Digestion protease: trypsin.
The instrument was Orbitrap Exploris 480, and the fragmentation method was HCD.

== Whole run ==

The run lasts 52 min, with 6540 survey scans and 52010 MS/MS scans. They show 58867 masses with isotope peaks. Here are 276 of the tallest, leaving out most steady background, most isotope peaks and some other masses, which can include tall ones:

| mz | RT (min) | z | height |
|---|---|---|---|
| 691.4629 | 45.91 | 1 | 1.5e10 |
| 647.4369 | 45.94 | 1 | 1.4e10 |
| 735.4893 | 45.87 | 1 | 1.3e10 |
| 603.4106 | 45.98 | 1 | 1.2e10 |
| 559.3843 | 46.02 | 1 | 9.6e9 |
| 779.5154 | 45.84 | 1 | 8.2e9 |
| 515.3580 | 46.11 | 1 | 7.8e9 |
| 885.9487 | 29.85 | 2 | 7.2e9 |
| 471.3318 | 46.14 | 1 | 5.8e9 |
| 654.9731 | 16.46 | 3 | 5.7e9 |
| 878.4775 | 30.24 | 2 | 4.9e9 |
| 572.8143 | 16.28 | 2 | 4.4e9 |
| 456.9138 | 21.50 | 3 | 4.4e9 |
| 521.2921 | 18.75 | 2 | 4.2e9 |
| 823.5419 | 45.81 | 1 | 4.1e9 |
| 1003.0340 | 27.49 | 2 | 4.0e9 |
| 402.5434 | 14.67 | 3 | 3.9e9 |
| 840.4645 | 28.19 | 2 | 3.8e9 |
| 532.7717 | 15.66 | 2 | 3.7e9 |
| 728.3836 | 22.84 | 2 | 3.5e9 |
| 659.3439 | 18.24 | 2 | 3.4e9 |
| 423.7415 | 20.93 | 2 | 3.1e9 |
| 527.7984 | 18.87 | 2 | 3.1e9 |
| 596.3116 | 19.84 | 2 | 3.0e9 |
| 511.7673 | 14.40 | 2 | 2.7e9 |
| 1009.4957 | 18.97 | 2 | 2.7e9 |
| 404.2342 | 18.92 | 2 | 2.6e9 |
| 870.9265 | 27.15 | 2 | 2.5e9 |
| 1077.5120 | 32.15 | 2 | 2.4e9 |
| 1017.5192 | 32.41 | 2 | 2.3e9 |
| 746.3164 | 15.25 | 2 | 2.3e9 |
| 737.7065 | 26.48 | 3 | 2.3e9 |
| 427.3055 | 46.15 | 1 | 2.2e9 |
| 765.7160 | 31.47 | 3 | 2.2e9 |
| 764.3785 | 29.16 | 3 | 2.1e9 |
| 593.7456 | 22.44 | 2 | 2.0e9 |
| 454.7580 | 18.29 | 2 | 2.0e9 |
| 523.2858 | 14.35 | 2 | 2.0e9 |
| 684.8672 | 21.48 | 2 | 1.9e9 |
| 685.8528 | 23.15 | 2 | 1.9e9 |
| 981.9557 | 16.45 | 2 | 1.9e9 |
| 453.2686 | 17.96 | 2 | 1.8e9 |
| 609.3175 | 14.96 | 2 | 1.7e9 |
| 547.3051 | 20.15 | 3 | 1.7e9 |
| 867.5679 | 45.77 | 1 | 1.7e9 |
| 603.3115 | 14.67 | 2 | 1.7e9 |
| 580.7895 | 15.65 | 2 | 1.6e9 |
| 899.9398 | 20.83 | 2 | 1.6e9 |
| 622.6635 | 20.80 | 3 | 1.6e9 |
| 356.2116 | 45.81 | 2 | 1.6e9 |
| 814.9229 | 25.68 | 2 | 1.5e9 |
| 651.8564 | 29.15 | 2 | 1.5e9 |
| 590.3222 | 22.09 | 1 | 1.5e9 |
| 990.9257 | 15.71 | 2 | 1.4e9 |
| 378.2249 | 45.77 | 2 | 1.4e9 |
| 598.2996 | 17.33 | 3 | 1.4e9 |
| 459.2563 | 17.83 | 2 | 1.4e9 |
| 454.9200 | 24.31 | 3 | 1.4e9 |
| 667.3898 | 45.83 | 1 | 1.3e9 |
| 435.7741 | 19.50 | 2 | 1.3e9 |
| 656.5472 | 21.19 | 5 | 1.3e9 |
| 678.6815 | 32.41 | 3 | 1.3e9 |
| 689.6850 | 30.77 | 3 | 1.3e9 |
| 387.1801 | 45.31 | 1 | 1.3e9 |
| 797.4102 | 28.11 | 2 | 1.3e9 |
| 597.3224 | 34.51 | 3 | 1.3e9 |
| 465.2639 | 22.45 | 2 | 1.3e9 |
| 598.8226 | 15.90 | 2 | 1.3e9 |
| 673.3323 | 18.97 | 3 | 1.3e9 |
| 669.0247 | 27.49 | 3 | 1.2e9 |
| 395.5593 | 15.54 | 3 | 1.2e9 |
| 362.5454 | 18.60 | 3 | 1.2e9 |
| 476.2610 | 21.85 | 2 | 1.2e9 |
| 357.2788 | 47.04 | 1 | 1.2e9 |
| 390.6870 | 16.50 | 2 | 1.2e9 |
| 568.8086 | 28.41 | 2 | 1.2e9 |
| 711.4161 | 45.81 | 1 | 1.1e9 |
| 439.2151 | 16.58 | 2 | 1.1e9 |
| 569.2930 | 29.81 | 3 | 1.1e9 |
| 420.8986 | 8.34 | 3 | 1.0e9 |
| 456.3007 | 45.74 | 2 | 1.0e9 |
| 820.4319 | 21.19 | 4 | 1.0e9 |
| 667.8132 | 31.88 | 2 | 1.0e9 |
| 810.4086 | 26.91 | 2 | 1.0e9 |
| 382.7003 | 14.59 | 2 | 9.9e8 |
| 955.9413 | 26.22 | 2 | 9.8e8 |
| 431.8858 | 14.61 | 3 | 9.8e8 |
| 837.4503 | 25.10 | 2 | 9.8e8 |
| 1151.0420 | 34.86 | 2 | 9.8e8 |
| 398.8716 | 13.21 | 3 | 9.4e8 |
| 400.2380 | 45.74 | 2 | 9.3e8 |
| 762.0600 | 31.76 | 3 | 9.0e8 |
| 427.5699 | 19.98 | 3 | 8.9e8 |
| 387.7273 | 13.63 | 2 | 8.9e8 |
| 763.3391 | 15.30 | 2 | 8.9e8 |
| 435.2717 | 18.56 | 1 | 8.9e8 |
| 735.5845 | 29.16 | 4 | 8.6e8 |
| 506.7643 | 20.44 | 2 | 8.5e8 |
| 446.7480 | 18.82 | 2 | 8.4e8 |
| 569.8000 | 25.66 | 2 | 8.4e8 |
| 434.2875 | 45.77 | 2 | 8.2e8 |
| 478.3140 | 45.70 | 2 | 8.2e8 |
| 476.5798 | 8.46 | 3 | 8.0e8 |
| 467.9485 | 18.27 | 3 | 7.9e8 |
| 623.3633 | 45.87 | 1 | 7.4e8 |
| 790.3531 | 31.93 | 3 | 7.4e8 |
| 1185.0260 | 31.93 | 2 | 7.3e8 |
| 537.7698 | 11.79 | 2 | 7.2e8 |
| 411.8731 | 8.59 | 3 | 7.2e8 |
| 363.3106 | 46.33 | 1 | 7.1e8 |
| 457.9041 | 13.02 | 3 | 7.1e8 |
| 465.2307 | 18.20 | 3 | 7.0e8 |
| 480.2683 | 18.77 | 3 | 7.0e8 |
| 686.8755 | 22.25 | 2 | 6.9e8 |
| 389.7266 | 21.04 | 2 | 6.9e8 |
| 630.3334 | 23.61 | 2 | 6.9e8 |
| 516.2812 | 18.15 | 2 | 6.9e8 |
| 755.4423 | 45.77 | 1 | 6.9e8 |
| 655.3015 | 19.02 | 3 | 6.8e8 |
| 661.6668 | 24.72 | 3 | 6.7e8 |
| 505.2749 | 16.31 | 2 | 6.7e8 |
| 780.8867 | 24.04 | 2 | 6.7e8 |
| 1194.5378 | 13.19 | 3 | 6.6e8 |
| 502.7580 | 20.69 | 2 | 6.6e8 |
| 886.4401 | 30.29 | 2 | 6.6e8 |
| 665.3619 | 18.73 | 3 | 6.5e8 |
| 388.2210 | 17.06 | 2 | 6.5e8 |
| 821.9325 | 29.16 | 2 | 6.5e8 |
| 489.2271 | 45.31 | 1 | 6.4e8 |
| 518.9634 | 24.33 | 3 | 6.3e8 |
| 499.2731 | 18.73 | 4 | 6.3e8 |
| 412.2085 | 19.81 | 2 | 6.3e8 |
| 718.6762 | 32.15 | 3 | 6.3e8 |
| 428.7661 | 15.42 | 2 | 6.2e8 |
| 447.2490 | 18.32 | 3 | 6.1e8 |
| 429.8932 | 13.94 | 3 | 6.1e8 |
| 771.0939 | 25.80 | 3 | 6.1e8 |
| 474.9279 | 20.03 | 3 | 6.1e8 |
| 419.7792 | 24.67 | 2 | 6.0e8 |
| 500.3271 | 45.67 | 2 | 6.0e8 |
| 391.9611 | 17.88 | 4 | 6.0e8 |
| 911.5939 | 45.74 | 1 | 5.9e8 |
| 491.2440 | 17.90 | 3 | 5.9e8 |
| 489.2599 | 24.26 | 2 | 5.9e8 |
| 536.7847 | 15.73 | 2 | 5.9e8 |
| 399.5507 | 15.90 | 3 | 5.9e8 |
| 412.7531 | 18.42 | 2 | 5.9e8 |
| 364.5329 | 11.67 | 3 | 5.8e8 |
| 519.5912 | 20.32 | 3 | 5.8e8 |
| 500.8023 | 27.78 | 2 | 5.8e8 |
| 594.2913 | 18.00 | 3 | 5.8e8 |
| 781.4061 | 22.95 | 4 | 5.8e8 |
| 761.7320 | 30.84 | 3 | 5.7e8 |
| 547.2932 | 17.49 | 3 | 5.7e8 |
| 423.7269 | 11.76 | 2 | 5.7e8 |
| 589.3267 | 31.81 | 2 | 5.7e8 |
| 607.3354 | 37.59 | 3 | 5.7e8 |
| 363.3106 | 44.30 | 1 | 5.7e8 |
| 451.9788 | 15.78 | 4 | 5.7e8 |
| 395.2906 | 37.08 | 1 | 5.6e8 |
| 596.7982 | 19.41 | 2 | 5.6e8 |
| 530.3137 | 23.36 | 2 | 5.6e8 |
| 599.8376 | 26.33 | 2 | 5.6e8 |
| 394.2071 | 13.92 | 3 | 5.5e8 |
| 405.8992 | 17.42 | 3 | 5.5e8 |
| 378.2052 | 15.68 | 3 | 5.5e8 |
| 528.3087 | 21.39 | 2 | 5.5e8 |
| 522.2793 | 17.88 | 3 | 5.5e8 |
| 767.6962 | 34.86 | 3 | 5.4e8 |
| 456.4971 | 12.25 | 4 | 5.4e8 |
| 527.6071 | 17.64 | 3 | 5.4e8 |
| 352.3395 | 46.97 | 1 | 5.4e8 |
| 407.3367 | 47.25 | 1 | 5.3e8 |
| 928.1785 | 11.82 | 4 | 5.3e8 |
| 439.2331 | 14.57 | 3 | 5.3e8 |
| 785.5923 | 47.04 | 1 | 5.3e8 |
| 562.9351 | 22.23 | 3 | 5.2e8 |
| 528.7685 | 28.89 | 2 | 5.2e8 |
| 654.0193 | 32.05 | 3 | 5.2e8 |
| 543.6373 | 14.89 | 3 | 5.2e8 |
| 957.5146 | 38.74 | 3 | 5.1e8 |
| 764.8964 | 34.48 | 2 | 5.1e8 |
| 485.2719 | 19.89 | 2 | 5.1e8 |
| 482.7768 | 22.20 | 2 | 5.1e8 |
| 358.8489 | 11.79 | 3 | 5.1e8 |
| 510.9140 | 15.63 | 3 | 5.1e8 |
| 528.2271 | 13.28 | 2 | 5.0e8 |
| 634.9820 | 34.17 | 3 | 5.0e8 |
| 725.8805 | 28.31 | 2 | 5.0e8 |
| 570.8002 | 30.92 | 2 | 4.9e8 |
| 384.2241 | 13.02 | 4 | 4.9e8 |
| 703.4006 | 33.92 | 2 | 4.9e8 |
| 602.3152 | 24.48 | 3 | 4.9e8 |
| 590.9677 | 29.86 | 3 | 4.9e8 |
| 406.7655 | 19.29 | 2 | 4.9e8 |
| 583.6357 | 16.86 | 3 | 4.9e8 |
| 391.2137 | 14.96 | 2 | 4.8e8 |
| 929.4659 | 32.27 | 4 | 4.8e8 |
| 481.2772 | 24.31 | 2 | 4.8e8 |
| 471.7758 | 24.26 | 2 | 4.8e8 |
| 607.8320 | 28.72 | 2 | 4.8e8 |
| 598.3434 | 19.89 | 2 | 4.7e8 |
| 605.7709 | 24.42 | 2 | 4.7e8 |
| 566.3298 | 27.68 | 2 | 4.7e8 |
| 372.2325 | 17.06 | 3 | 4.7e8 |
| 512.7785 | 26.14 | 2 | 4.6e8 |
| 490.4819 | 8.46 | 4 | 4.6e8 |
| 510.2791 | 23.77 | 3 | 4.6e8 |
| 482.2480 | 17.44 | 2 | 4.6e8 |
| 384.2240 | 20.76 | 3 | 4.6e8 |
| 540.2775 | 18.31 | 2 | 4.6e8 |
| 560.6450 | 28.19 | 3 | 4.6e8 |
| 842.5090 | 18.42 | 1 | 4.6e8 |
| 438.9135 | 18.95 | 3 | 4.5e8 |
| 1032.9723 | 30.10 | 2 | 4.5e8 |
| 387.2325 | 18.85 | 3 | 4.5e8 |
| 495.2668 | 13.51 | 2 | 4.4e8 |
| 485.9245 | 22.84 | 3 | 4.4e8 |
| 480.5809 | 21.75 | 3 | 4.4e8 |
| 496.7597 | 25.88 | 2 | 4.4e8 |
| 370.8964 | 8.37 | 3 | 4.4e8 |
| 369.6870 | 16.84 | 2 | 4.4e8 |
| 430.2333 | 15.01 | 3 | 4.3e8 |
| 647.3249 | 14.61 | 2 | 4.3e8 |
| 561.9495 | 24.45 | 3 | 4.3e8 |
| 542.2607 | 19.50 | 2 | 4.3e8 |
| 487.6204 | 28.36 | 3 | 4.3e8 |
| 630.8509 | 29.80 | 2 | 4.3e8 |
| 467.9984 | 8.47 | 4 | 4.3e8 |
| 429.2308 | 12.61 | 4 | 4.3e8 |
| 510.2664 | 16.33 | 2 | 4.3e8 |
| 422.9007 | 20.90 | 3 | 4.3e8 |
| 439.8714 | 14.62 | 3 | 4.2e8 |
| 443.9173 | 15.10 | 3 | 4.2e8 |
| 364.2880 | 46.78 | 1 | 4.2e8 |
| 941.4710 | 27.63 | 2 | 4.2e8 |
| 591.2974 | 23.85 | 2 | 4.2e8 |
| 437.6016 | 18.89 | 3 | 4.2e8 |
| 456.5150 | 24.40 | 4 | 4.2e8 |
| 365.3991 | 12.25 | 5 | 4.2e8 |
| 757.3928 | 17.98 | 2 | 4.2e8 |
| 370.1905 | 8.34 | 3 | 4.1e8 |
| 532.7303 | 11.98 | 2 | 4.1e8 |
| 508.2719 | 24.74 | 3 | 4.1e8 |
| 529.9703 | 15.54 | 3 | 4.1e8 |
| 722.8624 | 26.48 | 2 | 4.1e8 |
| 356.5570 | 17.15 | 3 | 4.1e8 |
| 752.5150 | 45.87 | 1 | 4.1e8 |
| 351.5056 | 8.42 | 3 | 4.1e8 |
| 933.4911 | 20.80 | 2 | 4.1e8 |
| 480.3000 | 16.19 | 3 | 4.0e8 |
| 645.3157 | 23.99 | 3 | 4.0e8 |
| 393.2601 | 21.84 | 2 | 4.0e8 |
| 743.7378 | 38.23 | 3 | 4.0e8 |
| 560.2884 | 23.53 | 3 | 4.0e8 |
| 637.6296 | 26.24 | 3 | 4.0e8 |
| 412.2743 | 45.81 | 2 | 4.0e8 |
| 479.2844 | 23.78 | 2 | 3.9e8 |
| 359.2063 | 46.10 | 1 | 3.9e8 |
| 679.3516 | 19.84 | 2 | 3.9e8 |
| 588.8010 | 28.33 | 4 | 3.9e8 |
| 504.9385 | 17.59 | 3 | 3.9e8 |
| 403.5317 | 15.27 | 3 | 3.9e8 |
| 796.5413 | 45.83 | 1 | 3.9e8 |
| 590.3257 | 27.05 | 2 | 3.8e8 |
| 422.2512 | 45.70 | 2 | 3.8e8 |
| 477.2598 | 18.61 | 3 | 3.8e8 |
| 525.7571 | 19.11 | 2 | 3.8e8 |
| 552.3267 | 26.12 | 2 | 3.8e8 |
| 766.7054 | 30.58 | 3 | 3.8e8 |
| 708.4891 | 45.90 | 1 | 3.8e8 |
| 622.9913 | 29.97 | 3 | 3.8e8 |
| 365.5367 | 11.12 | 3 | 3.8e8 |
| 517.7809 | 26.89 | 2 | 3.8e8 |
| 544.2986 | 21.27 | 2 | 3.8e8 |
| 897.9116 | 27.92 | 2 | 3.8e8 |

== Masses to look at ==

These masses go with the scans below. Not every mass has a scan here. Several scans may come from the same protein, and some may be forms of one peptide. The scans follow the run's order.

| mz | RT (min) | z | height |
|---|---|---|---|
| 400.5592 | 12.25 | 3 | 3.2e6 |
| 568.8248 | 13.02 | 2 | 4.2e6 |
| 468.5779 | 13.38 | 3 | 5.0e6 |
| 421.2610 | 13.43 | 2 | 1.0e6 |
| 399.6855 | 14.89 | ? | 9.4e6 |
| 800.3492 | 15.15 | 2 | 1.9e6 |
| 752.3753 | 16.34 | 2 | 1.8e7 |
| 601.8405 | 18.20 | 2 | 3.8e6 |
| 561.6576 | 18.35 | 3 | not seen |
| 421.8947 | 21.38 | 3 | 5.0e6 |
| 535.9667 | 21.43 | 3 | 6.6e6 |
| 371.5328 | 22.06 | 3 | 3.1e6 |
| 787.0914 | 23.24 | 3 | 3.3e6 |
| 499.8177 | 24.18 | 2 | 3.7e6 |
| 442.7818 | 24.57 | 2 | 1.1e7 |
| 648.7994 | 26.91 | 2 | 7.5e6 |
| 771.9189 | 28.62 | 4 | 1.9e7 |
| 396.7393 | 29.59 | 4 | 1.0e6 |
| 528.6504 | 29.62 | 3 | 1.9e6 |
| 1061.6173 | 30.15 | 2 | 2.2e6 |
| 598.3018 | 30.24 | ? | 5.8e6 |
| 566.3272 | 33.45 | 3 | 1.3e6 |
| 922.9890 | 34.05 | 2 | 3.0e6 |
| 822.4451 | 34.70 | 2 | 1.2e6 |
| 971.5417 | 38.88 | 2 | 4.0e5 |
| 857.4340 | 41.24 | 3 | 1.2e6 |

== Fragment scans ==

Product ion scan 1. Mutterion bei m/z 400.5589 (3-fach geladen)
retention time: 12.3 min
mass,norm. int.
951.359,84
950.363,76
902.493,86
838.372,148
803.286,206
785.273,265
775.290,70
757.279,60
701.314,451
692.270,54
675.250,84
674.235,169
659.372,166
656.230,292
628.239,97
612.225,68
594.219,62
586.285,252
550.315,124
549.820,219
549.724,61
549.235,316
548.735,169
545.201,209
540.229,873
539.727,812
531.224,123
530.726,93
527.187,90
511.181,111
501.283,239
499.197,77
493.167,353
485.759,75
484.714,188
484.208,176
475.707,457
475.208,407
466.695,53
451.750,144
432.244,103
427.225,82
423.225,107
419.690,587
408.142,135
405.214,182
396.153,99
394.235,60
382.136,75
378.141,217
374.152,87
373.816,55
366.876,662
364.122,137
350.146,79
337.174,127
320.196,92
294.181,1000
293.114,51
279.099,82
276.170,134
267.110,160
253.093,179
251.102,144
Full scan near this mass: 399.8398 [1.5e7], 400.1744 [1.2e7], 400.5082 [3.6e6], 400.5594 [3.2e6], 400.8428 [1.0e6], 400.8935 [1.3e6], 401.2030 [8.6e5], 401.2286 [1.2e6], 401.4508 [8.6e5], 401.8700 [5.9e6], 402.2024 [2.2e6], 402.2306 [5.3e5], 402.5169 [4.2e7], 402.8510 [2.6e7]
Candidate peptides:
  TPVDKGGIGEVK (highly likely)
Assigned peaks:
y11^3 366.876
y8^2 394.235
y4 432.244
y9^2 451.750
y10^2 501.283
y7 659.372
y9 902.493
Apparently also in the isolation window: TEEHDYEFK (3+), giving y2 294.181, y3 423.225, y4 586.285, b5 612.225, y5 701.314, b6 775.290, y6 838.372

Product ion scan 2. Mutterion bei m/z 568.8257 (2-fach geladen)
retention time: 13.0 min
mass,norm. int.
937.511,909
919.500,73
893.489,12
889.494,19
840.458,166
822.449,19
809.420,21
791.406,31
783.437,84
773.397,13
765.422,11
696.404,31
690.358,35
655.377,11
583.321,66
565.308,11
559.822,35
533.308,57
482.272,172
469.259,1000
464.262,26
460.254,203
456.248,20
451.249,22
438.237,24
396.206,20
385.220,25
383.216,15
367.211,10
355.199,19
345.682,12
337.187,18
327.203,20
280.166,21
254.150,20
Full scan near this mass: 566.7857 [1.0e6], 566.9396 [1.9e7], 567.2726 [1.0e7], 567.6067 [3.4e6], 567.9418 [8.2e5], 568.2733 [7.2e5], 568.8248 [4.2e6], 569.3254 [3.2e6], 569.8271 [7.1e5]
Candidate peptides:
  QLAQLPVDPR (about even)
Assigned peaks:
parent-18^2 559.822
y5-18 565.308
y5 583.321
y6 696.404

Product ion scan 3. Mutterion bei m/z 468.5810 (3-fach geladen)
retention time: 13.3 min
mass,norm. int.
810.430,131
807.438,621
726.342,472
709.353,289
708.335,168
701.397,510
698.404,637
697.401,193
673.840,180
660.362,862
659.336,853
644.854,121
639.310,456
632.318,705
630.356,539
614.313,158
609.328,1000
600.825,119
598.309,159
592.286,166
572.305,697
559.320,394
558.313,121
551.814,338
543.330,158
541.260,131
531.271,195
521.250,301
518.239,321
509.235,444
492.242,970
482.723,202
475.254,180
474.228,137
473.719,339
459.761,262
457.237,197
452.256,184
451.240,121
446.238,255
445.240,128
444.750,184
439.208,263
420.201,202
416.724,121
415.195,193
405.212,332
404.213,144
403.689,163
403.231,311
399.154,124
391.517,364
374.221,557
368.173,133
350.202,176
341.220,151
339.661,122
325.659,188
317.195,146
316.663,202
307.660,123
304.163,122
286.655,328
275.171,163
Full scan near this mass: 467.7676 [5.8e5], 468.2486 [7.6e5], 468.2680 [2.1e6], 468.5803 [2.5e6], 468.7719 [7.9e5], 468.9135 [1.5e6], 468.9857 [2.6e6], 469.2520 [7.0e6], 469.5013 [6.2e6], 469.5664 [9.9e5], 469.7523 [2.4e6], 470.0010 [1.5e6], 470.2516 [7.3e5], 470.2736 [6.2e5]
Candidate peptides:
  M(ox)RLNTLSPAEGAK (almost certain)
Assigned peaks:
y3 275.171
y6^2 286.655
b5-18^2 307.660
b5^2 316.663
y4 404.213
b7^2 416.724
y5-18 457.237
y5 475.254
b4 531.271
y6 572.305
b5-18 614.313
b5 632.318
y7 659.336
Apparently also in the isolation window: SKQTLHDKPISFSTER (4+), giving y2 304.163, y3 405.212, b4 445.240, y4 492.242, y5 639.310, y6 726.342

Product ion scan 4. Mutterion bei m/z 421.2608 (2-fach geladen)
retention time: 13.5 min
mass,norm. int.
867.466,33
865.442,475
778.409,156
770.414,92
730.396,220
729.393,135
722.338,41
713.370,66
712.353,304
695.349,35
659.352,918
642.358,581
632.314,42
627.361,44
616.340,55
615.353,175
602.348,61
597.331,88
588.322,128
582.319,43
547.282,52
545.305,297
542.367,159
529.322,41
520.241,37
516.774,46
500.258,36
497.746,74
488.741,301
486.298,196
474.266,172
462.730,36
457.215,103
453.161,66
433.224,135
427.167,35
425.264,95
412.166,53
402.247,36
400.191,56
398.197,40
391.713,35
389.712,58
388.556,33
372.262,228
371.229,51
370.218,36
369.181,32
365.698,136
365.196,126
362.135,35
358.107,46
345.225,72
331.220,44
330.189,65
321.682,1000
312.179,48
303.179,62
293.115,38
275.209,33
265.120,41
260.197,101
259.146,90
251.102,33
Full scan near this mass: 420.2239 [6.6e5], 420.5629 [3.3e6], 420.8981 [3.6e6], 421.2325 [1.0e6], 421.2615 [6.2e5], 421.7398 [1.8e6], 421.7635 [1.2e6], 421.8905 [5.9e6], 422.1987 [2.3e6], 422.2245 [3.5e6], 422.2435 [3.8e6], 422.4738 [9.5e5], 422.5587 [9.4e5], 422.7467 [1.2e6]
Candidate peptides: no reliable match

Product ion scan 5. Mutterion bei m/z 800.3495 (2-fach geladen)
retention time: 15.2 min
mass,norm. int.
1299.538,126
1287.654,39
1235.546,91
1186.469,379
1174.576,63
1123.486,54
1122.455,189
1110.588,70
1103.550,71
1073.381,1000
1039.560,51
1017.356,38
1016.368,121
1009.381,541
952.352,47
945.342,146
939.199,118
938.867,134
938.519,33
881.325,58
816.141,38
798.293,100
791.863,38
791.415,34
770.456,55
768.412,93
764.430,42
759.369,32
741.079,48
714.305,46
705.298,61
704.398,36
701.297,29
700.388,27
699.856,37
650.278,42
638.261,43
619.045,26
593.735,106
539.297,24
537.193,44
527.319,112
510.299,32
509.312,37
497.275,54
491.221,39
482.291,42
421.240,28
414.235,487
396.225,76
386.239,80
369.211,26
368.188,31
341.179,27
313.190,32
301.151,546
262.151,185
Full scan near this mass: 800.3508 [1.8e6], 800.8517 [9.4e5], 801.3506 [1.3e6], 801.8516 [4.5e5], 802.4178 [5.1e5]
Candidate peptides:
  TAQLIGAM(ox)C(cam)M(ox)NDSR (almost certain)
Assigned peaks:
y2 262.151
b3 301.151
int(AQL) 313.190
a4 386.239
b4-18 396.225
b4 414.235
y4 491.221
b5-18 509.312
b5-17 510.299
b5 527.319
y9^2 537.193
y10^2 593.735
y5 638.261
y11^2 650.278
y12-18^2 705.298
y12^2 714.305
y6 798.293
y7-64 881.325
y9-64 1009.381
y8 1016.368
y9 1073.381
y10 1186.469
y11-64 1235.546
y11 1299.538

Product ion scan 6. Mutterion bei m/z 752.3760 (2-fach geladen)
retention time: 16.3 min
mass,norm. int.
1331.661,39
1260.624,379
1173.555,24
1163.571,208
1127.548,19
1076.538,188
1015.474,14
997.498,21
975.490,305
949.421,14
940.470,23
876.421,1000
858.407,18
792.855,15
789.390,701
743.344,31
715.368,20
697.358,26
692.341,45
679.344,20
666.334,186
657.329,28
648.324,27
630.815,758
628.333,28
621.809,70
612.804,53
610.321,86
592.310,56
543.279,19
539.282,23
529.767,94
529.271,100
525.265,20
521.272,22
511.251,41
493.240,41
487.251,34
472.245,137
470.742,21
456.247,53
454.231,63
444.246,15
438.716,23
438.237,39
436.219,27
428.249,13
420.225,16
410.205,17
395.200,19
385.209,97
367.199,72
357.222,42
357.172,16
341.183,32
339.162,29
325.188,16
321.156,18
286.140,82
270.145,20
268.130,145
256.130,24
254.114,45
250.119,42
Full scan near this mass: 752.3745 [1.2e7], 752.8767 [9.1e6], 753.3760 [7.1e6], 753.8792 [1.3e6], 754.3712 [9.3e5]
Candidate peptides:
  ATAPSTVSPYGPEAR (almost certain)
Assigned peaks:
int(APS) 256.130
int(PST-18) 268.130
int(TAP) 270.145
int(PST) 286.140
b4 341.183
int(PSTV) 385.209
y7^2 395.200
b5-18 410.205
y8^2 438.716
int(PSTVS) 472.245
b6-18 511.251
y10-18^2 529.767
b7-18 610.321
y12-18^2 621.809
b7 628.333
y12^2 630.815
y13-18^2 657.329
y13^2 666.334
y6 692.341
b8-18 697.358
b8 715.368
y7 789.390
y8-18 858.407
y8 876.421
y10 1076.538
y11 1163.571
y12 1260.624
y13 1331.661

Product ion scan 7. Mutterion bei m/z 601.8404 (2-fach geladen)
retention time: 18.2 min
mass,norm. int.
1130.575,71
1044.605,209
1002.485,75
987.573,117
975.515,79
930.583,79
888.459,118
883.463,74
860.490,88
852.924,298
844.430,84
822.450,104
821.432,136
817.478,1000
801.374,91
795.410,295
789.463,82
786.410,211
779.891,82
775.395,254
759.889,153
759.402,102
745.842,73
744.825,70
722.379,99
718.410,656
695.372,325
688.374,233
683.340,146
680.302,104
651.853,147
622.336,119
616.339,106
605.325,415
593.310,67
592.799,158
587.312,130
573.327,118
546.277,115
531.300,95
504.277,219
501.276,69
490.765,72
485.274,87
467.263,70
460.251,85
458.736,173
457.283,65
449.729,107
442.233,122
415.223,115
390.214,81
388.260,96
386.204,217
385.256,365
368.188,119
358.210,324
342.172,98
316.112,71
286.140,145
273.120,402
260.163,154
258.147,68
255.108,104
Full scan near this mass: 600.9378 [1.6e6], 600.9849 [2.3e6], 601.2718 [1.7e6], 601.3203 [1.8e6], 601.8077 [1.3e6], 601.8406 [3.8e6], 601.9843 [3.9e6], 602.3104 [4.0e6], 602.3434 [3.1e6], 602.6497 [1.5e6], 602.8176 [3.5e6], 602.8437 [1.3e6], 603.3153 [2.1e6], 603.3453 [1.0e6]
Candidate peptides:
  SAGGIVLTGTAAGK (almost certain)
Assigned peaks:
b4-18 255.108
y3-17 258.147
b4 273.120
a5 358.210
b5 386.204
b6-18 467.263
b6 485.274
y6 504.277
y7-18 587.312
y7 605.325
y8 718.410
y9 817.478
y12 1044.605

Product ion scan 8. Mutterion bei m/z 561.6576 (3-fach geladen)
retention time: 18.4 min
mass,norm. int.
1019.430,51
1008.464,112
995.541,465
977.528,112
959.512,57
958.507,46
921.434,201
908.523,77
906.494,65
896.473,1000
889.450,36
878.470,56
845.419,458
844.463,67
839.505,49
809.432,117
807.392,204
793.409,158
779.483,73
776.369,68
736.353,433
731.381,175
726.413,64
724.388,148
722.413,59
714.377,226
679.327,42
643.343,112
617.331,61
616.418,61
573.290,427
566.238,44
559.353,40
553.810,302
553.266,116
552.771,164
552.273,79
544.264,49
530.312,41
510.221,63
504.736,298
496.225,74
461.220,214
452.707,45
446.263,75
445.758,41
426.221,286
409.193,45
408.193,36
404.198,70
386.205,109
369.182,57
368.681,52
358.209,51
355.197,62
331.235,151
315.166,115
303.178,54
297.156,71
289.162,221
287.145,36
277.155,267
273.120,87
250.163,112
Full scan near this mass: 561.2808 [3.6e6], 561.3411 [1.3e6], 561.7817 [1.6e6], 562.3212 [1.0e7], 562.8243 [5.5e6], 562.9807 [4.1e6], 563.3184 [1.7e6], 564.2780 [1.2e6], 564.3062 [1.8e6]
Candidate peptides:
  IVKQEQILNSNIAGR (highly likely)
Assigned peaks:
y3 303.178
b6-17^2 355.197
y5 530.312
y6 617.331
b6 726.413
y7 731.381
b7 839.505
y8 844.463
Apparently also in the isolation window: KVSSYIDLAK (2+), giving y3 331.235, y4 446.263, y6 722.413, b7 793.409, y8 896.473, b8 906.494, b9 977.528, y9 995.541

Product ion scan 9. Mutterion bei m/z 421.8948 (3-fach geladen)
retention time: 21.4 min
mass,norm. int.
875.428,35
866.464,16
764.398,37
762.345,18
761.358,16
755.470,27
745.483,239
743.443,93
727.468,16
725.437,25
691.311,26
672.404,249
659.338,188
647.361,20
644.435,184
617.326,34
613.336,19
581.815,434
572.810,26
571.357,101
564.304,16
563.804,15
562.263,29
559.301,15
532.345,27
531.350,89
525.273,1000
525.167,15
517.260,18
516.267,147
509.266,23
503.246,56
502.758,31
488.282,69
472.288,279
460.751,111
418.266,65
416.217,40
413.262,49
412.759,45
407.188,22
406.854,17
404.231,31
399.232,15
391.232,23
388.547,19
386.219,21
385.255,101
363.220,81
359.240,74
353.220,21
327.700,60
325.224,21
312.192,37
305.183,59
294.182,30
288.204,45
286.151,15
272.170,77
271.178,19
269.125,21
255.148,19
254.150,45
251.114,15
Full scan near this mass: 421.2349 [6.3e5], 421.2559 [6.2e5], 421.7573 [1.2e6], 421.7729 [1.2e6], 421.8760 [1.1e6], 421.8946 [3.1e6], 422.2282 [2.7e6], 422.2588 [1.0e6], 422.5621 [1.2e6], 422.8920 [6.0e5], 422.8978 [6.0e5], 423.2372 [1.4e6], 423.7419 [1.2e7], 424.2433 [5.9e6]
Candidate peptides: no peptide assigned
Seems to contain ions of: PTLILSAK (2+), giving y3 305.183, b3 312.192, y4 418.266, y5 531.350, y6 644.435, y7 745.483

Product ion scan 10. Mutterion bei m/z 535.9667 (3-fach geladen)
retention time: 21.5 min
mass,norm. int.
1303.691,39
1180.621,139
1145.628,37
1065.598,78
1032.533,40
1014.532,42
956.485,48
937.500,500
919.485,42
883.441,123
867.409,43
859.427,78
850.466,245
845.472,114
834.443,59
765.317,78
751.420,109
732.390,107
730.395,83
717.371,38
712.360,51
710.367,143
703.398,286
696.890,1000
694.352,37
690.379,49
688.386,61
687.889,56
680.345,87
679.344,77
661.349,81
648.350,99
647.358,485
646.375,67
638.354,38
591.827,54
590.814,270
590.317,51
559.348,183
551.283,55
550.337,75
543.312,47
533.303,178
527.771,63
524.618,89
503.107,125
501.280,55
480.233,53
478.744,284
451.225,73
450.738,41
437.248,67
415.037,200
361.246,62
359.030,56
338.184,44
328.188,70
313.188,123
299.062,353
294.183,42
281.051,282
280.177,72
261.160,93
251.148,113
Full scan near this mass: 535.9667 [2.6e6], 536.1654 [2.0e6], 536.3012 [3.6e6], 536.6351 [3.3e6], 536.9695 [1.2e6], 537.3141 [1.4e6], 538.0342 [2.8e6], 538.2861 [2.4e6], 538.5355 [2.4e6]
Candidate peptides:
  NVVLDKSFGSPTITK (almost certain)
Assigned peaks:
y5^2 280.177
b3 313.188
int(VLD) 328.188
y3 361.246
y10^2 533.303
y5 559.348
y11^2 590.814
y12-18^2 638.354
y6 646.375
y12^2 647.358
y13-18^2 687.889
y13-17^2 688.386
y13^2 696.890
y7 703.398
b14^2 730.395
y8 850.466
y9-18 919.485
y9 937.500
y10 1065.598
y11 1180.621

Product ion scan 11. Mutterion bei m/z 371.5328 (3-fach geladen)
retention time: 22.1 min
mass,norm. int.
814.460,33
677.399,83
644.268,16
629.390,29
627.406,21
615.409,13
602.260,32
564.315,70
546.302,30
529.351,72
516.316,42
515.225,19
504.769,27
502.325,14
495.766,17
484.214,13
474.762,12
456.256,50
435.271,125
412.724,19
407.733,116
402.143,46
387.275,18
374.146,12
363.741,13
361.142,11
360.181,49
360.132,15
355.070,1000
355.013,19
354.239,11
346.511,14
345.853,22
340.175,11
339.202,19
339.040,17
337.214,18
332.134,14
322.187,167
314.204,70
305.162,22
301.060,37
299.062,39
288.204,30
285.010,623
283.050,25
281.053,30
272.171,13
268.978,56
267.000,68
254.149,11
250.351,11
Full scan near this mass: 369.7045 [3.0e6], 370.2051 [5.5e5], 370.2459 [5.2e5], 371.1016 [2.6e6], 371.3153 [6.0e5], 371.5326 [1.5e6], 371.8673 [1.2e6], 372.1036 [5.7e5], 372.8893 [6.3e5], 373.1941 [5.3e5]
Candidate peptides:
  NSPHLELFR (almost certain)
Assigned peaks:
y2-17 305.162
y2 322.187
y5^2 339.202
y6^2 407.733
y3 435.271
y7^2 456.256
y4-18 546.302
y4 564.315
y5 677.399
y6 814.460

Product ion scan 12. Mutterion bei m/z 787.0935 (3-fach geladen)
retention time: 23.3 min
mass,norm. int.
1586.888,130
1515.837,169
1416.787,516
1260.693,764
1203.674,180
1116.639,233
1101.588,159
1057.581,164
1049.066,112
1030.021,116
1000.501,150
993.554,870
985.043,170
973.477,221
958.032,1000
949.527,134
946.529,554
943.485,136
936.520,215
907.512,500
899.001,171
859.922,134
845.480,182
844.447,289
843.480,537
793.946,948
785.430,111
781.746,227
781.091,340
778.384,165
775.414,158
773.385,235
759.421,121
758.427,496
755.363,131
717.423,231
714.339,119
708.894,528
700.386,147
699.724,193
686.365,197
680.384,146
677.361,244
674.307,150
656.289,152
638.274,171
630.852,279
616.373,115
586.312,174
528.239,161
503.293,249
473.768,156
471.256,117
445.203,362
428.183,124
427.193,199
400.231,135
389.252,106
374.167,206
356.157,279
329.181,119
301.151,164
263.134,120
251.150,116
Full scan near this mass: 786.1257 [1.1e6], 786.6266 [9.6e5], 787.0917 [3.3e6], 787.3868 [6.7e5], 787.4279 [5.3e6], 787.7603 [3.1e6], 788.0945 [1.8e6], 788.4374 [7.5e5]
Candidate peptides:
  TGSQATQVAVGVGSGITQTINNKK (almost certain)
Assigned peaks:
int(QAT) 301.151
int(TQV) 329.181
b4-18 356.157
b4 374.167
y3 389.252
b5-18 427.193
b5-17 428.183
b5 445.203
y8^2 473.768
y4 503.293
b6-18 528.239
y5 616.373
y12^2 630.852
b7-18 656.289
b7 674.307
y13^2 680.384
y14^2 708.894
y6 717.423
b8-18 755.363
y15^2 758.427
b8 773.385
parent-18^3 781.091
y16-17^2 785.430
y16^2 793.946
y17^2 843.480
y7 845.480
y18-17^2 899.001
y18^2 907.512
b10 943.485
y8 946.529
y19-17^2 949.527
y19^2 958.032
y20-17^2 985.043
y20^2 993.554
b11 1000.501
y21-17^2 1049.066
y21^2 1057.581
y10 1116.639
y11 1203.674
y12 1260.693
y14 1416.787
y15 1515.837
y16 1586.888

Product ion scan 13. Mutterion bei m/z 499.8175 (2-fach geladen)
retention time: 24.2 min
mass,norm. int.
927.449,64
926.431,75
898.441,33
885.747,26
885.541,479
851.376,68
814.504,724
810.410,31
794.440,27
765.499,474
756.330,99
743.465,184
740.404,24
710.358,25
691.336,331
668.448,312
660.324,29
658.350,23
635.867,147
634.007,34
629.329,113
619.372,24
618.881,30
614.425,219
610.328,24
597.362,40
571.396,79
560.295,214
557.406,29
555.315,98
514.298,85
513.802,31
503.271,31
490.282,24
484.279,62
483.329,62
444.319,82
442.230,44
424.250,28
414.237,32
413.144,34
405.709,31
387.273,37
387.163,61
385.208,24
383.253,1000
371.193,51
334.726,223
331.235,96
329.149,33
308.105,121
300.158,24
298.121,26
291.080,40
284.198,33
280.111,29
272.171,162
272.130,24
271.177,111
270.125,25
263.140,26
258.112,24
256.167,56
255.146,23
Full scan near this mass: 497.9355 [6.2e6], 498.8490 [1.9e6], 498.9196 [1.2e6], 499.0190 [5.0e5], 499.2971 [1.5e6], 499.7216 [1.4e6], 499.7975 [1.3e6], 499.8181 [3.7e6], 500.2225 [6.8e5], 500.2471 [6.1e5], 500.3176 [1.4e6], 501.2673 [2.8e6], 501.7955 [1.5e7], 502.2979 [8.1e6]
Candidate peptides:
  IAAEGIILAK (almost certain)
Assigned peaks:
b3 256.167
int(GII) 284.198
int(EGI) 300.158
int(AAEG) 329.149
y3 331.235
int(AEGI) 371.193
b4 385.208
a5 414.237
b5 442.230
y4 444.319
b6 555.315
y5 557.406
y6 614.425
y7 743.465
y8 814.504
y9 885.541

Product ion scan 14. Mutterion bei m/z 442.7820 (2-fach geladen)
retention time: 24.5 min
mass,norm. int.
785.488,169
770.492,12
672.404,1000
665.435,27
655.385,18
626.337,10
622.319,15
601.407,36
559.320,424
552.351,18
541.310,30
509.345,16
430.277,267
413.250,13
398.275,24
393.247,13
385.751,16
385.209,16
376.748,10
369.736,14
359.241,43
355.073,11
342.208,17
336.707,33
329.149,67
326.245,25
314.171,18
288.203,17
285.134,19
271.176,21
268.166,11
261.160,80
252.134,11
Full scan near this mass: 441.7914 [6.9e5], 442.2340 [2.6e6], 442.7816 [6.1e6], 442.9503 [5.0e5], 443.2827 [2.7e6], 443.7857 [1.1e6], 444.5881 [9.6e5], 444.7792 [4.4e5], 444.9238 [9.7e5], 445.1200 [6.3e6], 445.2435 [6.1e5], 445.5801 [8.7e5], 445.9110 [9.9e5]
Candidate peptides:
  VLLEAALR (almost certain)
Assigned peaks:
y2-17 271.176
y2 288.203
int(LEA) 314.171
b3 326.245
y6^2 336.707
y3 359.241
int(LEAA) 385.209
y7^2 393.247
y4-17 413.250
y4 430.277
y5-18 541.310
y5 559.320
y6 672.404
y7 785.488

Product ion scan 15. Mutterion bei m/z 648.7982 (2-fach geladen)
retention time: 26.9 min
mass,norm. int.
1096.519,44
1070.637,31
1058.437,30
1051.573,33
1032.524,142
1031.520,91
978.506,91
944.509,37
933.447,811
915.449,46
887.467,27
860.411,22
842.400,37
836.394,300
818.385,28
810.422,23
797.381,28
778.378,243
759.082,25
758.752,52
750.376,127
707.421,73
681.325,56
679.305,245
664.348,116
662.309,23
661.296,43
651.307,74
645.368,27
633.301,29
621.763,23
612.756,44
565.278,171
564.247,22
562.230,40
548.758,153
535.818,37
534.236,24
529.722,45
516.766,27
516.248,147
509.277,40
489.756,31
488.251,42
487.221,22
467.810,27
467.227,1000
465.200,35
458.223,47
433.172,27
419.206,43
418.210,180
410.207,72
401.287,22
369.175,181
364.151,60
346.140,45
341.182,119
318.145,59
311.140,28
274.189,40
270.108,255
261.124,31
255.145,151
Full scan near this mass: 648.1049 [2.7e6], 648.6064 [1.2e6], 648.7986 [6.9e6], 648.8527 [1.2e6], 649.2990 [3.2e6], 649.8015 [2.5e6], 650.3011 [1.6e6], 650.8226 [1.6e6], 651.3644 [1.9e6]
Candidate peptides:
  M(ox)TPSDLAFDQR (highly likely)
Assigned peaks:
a3 318.145
b3 346.140
y3 418.210
b4 433.172
y8-18^2 467.227
y9-17^2 516.248
y4 565.278
a6 633.301
b6 661.296
y8-18 933.447

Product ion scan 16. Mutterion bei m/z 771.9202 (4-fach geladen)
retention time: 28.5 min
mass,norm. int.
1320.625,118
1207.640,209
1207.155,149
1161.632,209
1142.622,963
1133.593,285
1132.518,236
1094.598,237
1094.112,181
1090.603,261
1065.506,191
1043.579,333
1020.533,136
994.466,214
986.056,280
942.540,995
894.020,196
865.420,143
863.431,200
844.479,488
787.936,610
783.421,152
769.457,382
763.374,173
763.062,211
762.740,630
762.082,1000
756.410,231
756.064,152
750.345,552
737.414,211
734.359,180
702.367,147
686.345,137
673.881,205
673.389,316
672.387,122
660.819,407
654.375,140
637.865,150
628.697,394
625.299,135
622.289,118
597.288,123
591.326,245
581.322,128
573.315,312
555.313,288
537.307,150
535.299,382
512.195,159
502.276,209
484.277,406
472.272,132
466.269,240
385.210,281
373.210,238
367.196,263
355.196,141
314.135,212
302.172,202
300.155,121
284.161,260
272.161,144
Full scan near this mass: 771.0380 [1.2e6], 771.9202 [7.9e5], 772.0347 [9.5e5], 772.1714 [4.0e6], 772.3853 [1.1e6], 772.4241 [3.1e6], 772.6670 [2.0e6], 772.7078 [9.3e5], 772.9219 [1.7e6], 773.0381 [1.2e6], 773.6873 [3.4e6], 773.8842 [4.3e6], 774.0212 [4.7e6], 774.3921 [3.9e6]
Candidate peptides:
  SITTVAVEPTDSPVITQALAGQEIKPGPHK (almost certain)
Assigned peaks:
int(TVA) 272.161
b3-18 284.161
int(AVE) 300.155
b3 302.172
int(PTD) 314.135
int(TTVA) 373.210
b4-18 385.210
b5-18 484.277
y5 535.299
b6-18 555.313
y11^2 581.322
int(PTDSPV) 597.288
y18^3 628.697
y12^2 637.865
b7-18 654.375
b7 672.387
y13^2 673.389
y14^2 737.414
y22^3 762.082
b8-18 783.421
y15^2 787.936
y16^2 844.479
y17^2 894.020
y18^2 942.540
y19^2 986.056
y20^2 1043.579
y10 1090.603
y22^2 1142.622
y11 1161.632

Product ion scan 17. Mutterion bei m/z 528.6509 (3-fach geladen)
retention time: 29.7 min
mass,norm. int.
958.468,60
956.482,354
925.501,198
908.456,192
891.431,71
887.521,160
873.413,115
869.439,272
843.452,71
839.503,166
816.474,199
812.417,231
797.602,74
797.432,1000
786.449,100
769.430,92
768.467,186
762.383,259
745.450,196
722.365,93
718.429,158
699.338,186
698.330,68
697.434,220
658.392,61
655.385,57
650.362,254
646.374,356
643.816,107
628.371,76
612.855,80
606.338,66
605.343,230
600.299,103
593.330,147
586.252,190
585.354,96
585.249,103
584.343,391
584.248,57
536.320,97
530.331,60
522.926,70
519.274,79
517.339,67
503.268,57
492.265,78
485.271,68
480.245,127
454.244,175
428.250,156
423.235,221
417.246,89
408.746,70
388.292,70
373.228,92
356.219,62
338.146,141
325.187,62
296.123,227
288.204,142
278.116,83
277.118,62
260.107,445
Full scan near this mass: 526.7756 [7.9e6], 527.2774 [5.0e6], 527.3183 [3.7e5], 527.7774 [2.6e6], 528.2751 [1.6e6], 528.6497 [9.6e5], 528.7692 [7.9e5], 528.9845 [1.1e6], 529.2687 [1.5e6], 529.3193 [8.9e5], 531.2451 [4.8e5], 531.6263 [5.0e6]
Candidate peptides:
  GIDKAVIAAVEELKK (almost certain)
Assigned peaks:
y6^2 373.228
y3 388.292
y7^2 408.746
int(IDKA) 428.250
b5 485.271
y4 517.339
b6 584.343
y5-18 628.371
y5 646.374
b7 697.434
y6 745.450
b8 768.467
y7 816.474
b9 839.503
y8 887.521
Apparently also in the isolation window: MQFNITFR (2+), giving b2 260.107, y3 423.235, y4 536.320, y5 650.362, y6 797.432

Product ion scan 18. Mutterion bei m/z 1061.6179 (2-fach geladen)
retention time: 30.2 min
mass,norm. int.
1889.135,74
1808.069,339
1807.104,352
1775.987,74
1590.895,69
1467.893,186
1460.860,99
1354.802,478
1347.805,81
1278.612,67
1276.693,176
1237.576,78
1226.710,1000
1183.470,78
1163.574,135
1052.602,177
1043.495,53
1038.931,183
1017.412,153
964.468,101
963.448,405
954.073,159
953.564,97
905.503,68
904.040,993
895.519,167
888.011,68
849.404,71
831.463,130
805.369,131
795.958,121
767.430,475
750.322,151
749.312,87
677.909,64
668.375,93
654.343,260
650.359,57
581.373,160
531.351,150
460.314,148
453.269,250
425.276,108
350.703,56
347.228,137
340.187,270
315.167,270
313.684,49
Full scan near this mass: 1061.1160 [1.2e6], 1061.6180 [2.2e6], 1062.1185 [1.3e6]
Candidate peptides:
  SQVPELIKPSQGINVALLSK at M+1 (highly likely)
Assigned peaks:
b3 315.167
int(PEL) 340.187
y3 347.228
int(PELI) 453.269
y4 460.314
y5 531.351
b6 654.343
y13^2 677.909
b7 767.430
b15^2 795.958
b16^2 831.463
b17^2 888.011
b8 895.519
y17^2 904.040
y18^2 953.564
y18^2 13C 954.073
parent-17^2 1052.602
y12 1226.710
y13 1354.802
y14 1467.893
b15 1590.895
y17 1807.104
y18-17 1889.135

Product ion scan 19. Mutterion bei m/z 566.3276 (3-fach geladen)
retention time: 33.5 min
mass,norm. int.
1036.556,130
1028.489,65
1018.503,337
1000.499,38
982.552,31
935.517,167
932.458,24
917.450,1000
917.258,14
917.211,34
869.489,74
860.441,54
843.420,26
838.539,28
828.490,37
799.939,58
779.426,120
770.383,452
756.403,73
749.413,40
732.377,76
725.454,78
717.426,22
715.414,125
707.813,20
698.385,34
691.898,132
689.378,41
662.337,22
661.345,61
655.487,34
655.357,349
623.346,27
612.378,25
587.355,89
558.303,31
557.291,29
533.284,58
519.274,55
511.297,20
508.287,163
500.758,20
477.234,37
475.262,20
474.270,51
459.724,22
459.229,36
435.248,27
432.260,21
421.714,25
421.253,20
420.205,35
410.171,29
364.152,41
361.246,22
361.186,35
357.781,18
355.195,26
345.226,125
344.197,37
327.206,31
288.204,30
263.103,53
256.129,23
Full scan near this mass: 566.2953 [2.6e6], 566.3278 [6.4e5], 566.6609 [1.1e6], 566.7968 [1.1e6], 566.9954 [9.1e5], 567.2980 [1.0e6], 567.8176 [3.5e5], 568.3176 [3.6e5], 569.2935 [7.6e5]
Candidate peptides:
  LKGNTGANLLQLLEGR (highly likely)
Assigned peaks:
y3 361.186
b9^2 435.248
y4 474.270
y5 587.355
y6-17 698.385
y6 715.414
b8 756.403
b9 869.489
Apparently also in the isolation window: LTFDFYGIR (2+), giving y2 288.204, y3 345.226, b4 477.234, y4 508.287, y5 655.357, y6 770.383, y7 917.450, y8 1018.503

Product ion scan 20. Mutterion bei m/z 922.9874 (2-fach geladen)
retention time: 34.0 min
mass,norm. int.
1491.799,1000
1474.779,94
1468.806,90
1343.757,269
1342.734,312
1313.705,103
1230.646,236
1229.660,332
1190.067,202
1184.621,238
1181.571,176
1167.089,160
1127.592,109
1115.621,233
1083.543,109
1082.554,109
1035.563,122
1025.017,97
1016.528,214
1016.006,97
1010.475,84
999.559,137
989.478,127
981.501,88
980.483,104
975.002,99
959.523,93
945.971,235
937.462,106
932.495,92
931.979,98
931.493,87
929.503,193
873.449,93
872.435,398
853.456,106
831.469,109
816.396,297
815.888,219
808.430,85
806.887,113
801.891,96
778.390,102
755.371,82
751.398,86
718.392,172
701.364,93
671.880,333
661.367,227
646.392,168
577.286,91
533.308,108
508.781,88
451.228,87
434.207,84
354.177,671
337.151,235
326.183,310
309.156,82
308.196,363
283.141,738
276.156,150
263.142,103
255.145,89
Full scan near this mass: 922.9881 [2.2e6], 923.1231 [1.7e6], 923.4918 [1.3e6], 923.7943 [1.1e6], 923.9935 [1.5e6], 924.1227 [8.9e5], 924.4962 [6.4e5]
Candidate peptides:
  C(cam)PKLAM(ox)PSLAVVKGDSR (less likely)
Assigned peaks:
y4 434.207
y6 661.367
y8 831.469
b11 1184.621
b14 1468.806

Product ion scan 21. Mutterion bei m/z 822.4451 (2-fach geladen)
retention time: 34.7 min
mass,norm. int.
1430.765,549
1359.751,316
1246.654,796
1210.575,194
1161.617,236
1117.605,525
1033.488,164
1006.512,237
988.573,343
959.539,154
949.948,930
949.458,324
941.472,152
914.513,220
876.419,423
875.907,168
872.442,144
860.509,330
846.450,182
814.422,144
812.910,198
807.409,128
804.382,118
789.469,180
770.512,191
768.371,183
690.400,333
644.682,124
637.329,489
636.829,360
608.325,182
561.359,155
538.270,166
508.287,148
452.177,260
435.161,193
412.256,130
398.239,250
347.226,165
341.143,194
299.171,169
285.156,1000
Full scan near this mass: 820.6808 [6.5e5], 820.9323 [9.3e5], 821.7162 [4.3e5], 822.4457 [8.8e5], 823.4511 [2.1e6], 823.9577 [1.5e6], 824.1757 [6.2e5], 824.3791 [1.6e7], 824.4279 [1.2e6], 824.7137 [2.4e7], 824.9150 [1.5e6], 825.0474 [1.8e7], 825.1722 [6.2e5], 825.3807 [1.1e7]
Candidate peptides:
  NVALEEQAVETLLSK (almost certain)
Assigned peaks:
b3 285.156
int(QAV) 299.171
y3 347.226
b4 398.239
y5 561.359
y6 690.400
y7 789.469
y8 860.509
y9 988.573
y10 1117.605
y11 1246.654
y12 1359.751
y13 1430.765

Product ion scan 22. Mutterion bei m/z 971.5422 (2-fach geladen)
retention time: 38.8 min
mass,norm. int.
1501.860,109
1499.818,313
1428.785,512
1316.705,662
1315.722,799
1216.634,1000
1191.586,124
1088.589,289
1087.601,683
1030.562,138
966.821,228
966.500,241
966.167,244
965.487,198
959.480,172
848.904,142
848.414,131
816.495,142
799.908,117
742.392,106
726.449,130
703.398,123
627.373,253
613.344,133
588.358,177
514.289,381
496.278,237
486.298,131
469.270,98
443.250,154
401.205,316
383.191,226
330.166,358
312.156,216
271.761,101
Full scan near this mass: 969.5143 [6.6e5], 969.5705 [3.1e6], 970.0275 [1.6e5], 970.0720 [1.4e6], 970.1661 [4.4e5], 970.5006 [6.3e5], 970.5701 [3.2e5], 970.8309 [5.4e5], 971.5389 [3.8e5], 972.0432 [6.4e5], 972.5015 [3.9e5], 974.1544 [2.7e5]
Candidate peptides:
  LSELALVEGDVIDLNTLK (almost certain)
Assigned peaks:
b3-18 312.156
b3 330.166
int(SELA) 401.205
b4 443.250
b5-18 496.278
b5 514.289
b6 627.373
y6 703.398
b7 726.449
y7 816.495
y9 1030.562
y10 1087.601
y11 1216.634
y12 1315.722
y13 1428.785
y14 1499.818

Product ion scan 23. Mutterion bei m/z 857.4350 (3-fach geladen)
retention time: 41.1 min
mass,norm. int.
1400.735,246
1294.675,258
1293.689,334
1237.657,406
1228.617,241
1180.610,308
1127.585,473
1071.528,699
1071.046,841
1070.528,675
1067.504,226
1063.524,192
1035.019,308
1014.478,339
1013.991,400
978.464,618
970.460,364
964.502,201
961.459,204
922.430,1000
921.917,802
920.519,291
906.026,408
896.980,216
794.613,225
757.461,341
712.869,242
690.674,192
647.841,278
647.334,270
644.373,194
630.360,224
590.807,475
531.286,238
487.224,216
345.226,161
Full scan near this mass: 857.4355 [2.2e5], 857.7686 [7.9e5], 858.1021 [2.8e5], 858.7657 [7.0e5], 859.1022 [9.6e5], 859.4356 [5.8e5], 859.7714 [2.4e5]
Candidate peptides:
  SEKIDHEEVLIMSESDILAIVEA (highly likely)
Assigned peaks:
b10^2 590.807
b11^2 647.334
b11^2 13C 647.841
b12^2 712.869
b16^2 921.917
b17^2 978.464
b18^2 1035.019
b9 1067.504
b19^2 1070.528
b11 1293.689

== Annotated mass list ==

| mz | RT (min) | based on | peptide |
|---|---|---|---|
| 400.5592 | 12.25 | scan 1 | TPVDKGGIGEVK |
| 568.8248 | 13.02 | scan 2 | QLAQLPVDPR (uncertain) |
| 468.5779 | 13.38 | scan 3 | M(ox)RLNTLSPAEGAK |
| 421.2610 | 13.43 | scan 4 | unknown |
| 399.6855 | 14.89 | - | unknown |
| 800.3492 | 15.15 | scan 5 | TAQLIGAM(ox)C(cam)M(ox)NDSR |
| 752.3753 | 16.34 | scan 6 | ATAPSTVSPYGPEAR |
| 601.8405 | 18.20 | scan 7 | SAGGIVLTGTAAGK |
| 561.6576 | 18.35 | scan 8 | IVKQEQILNSNIAGR |
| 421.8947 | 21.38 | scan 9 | unknown |
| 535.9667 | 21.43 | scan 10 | NVVLDKSFGSPTITK |
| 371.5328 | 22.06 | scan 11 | NSPHLELFR |
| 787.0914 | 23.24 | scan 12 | TGSQATQVAVGVGSGITQTINNKK |
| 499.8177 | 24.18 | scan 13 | IAAEGIILAK |
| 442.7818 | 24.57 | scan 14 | VLLEAALR |
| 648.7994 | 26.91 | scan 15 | M(ox)TPSDLAFDQR |
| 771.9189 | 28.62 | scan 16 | SITTVAVEPTDSPVITQALAGQEIKPGPHK |
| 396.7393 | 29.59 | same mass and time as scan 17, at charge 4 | GIDKAVIAAVEELKK |
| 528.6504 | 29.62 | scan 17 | GIDKAVIAAVEELKK |
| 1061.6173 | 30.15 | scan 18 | SQVPELIKPSQGINVALLSK at M+1 |
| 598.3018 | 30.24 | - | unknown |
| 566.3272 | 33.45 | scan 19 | LKGNTGANLLQLLEGR |
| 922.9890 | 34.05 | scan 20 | C(cam)PKLAM(ox)PSLAVVKGDSR (only a guess) |
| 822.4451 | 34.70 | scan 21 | NVALEEQAVETLLSK |
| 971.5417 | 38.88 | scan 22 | LSELALVEGDVIDLNTLK |
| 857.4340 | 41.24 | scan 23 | SEKIDHEEVLIMSESDILAIVEA |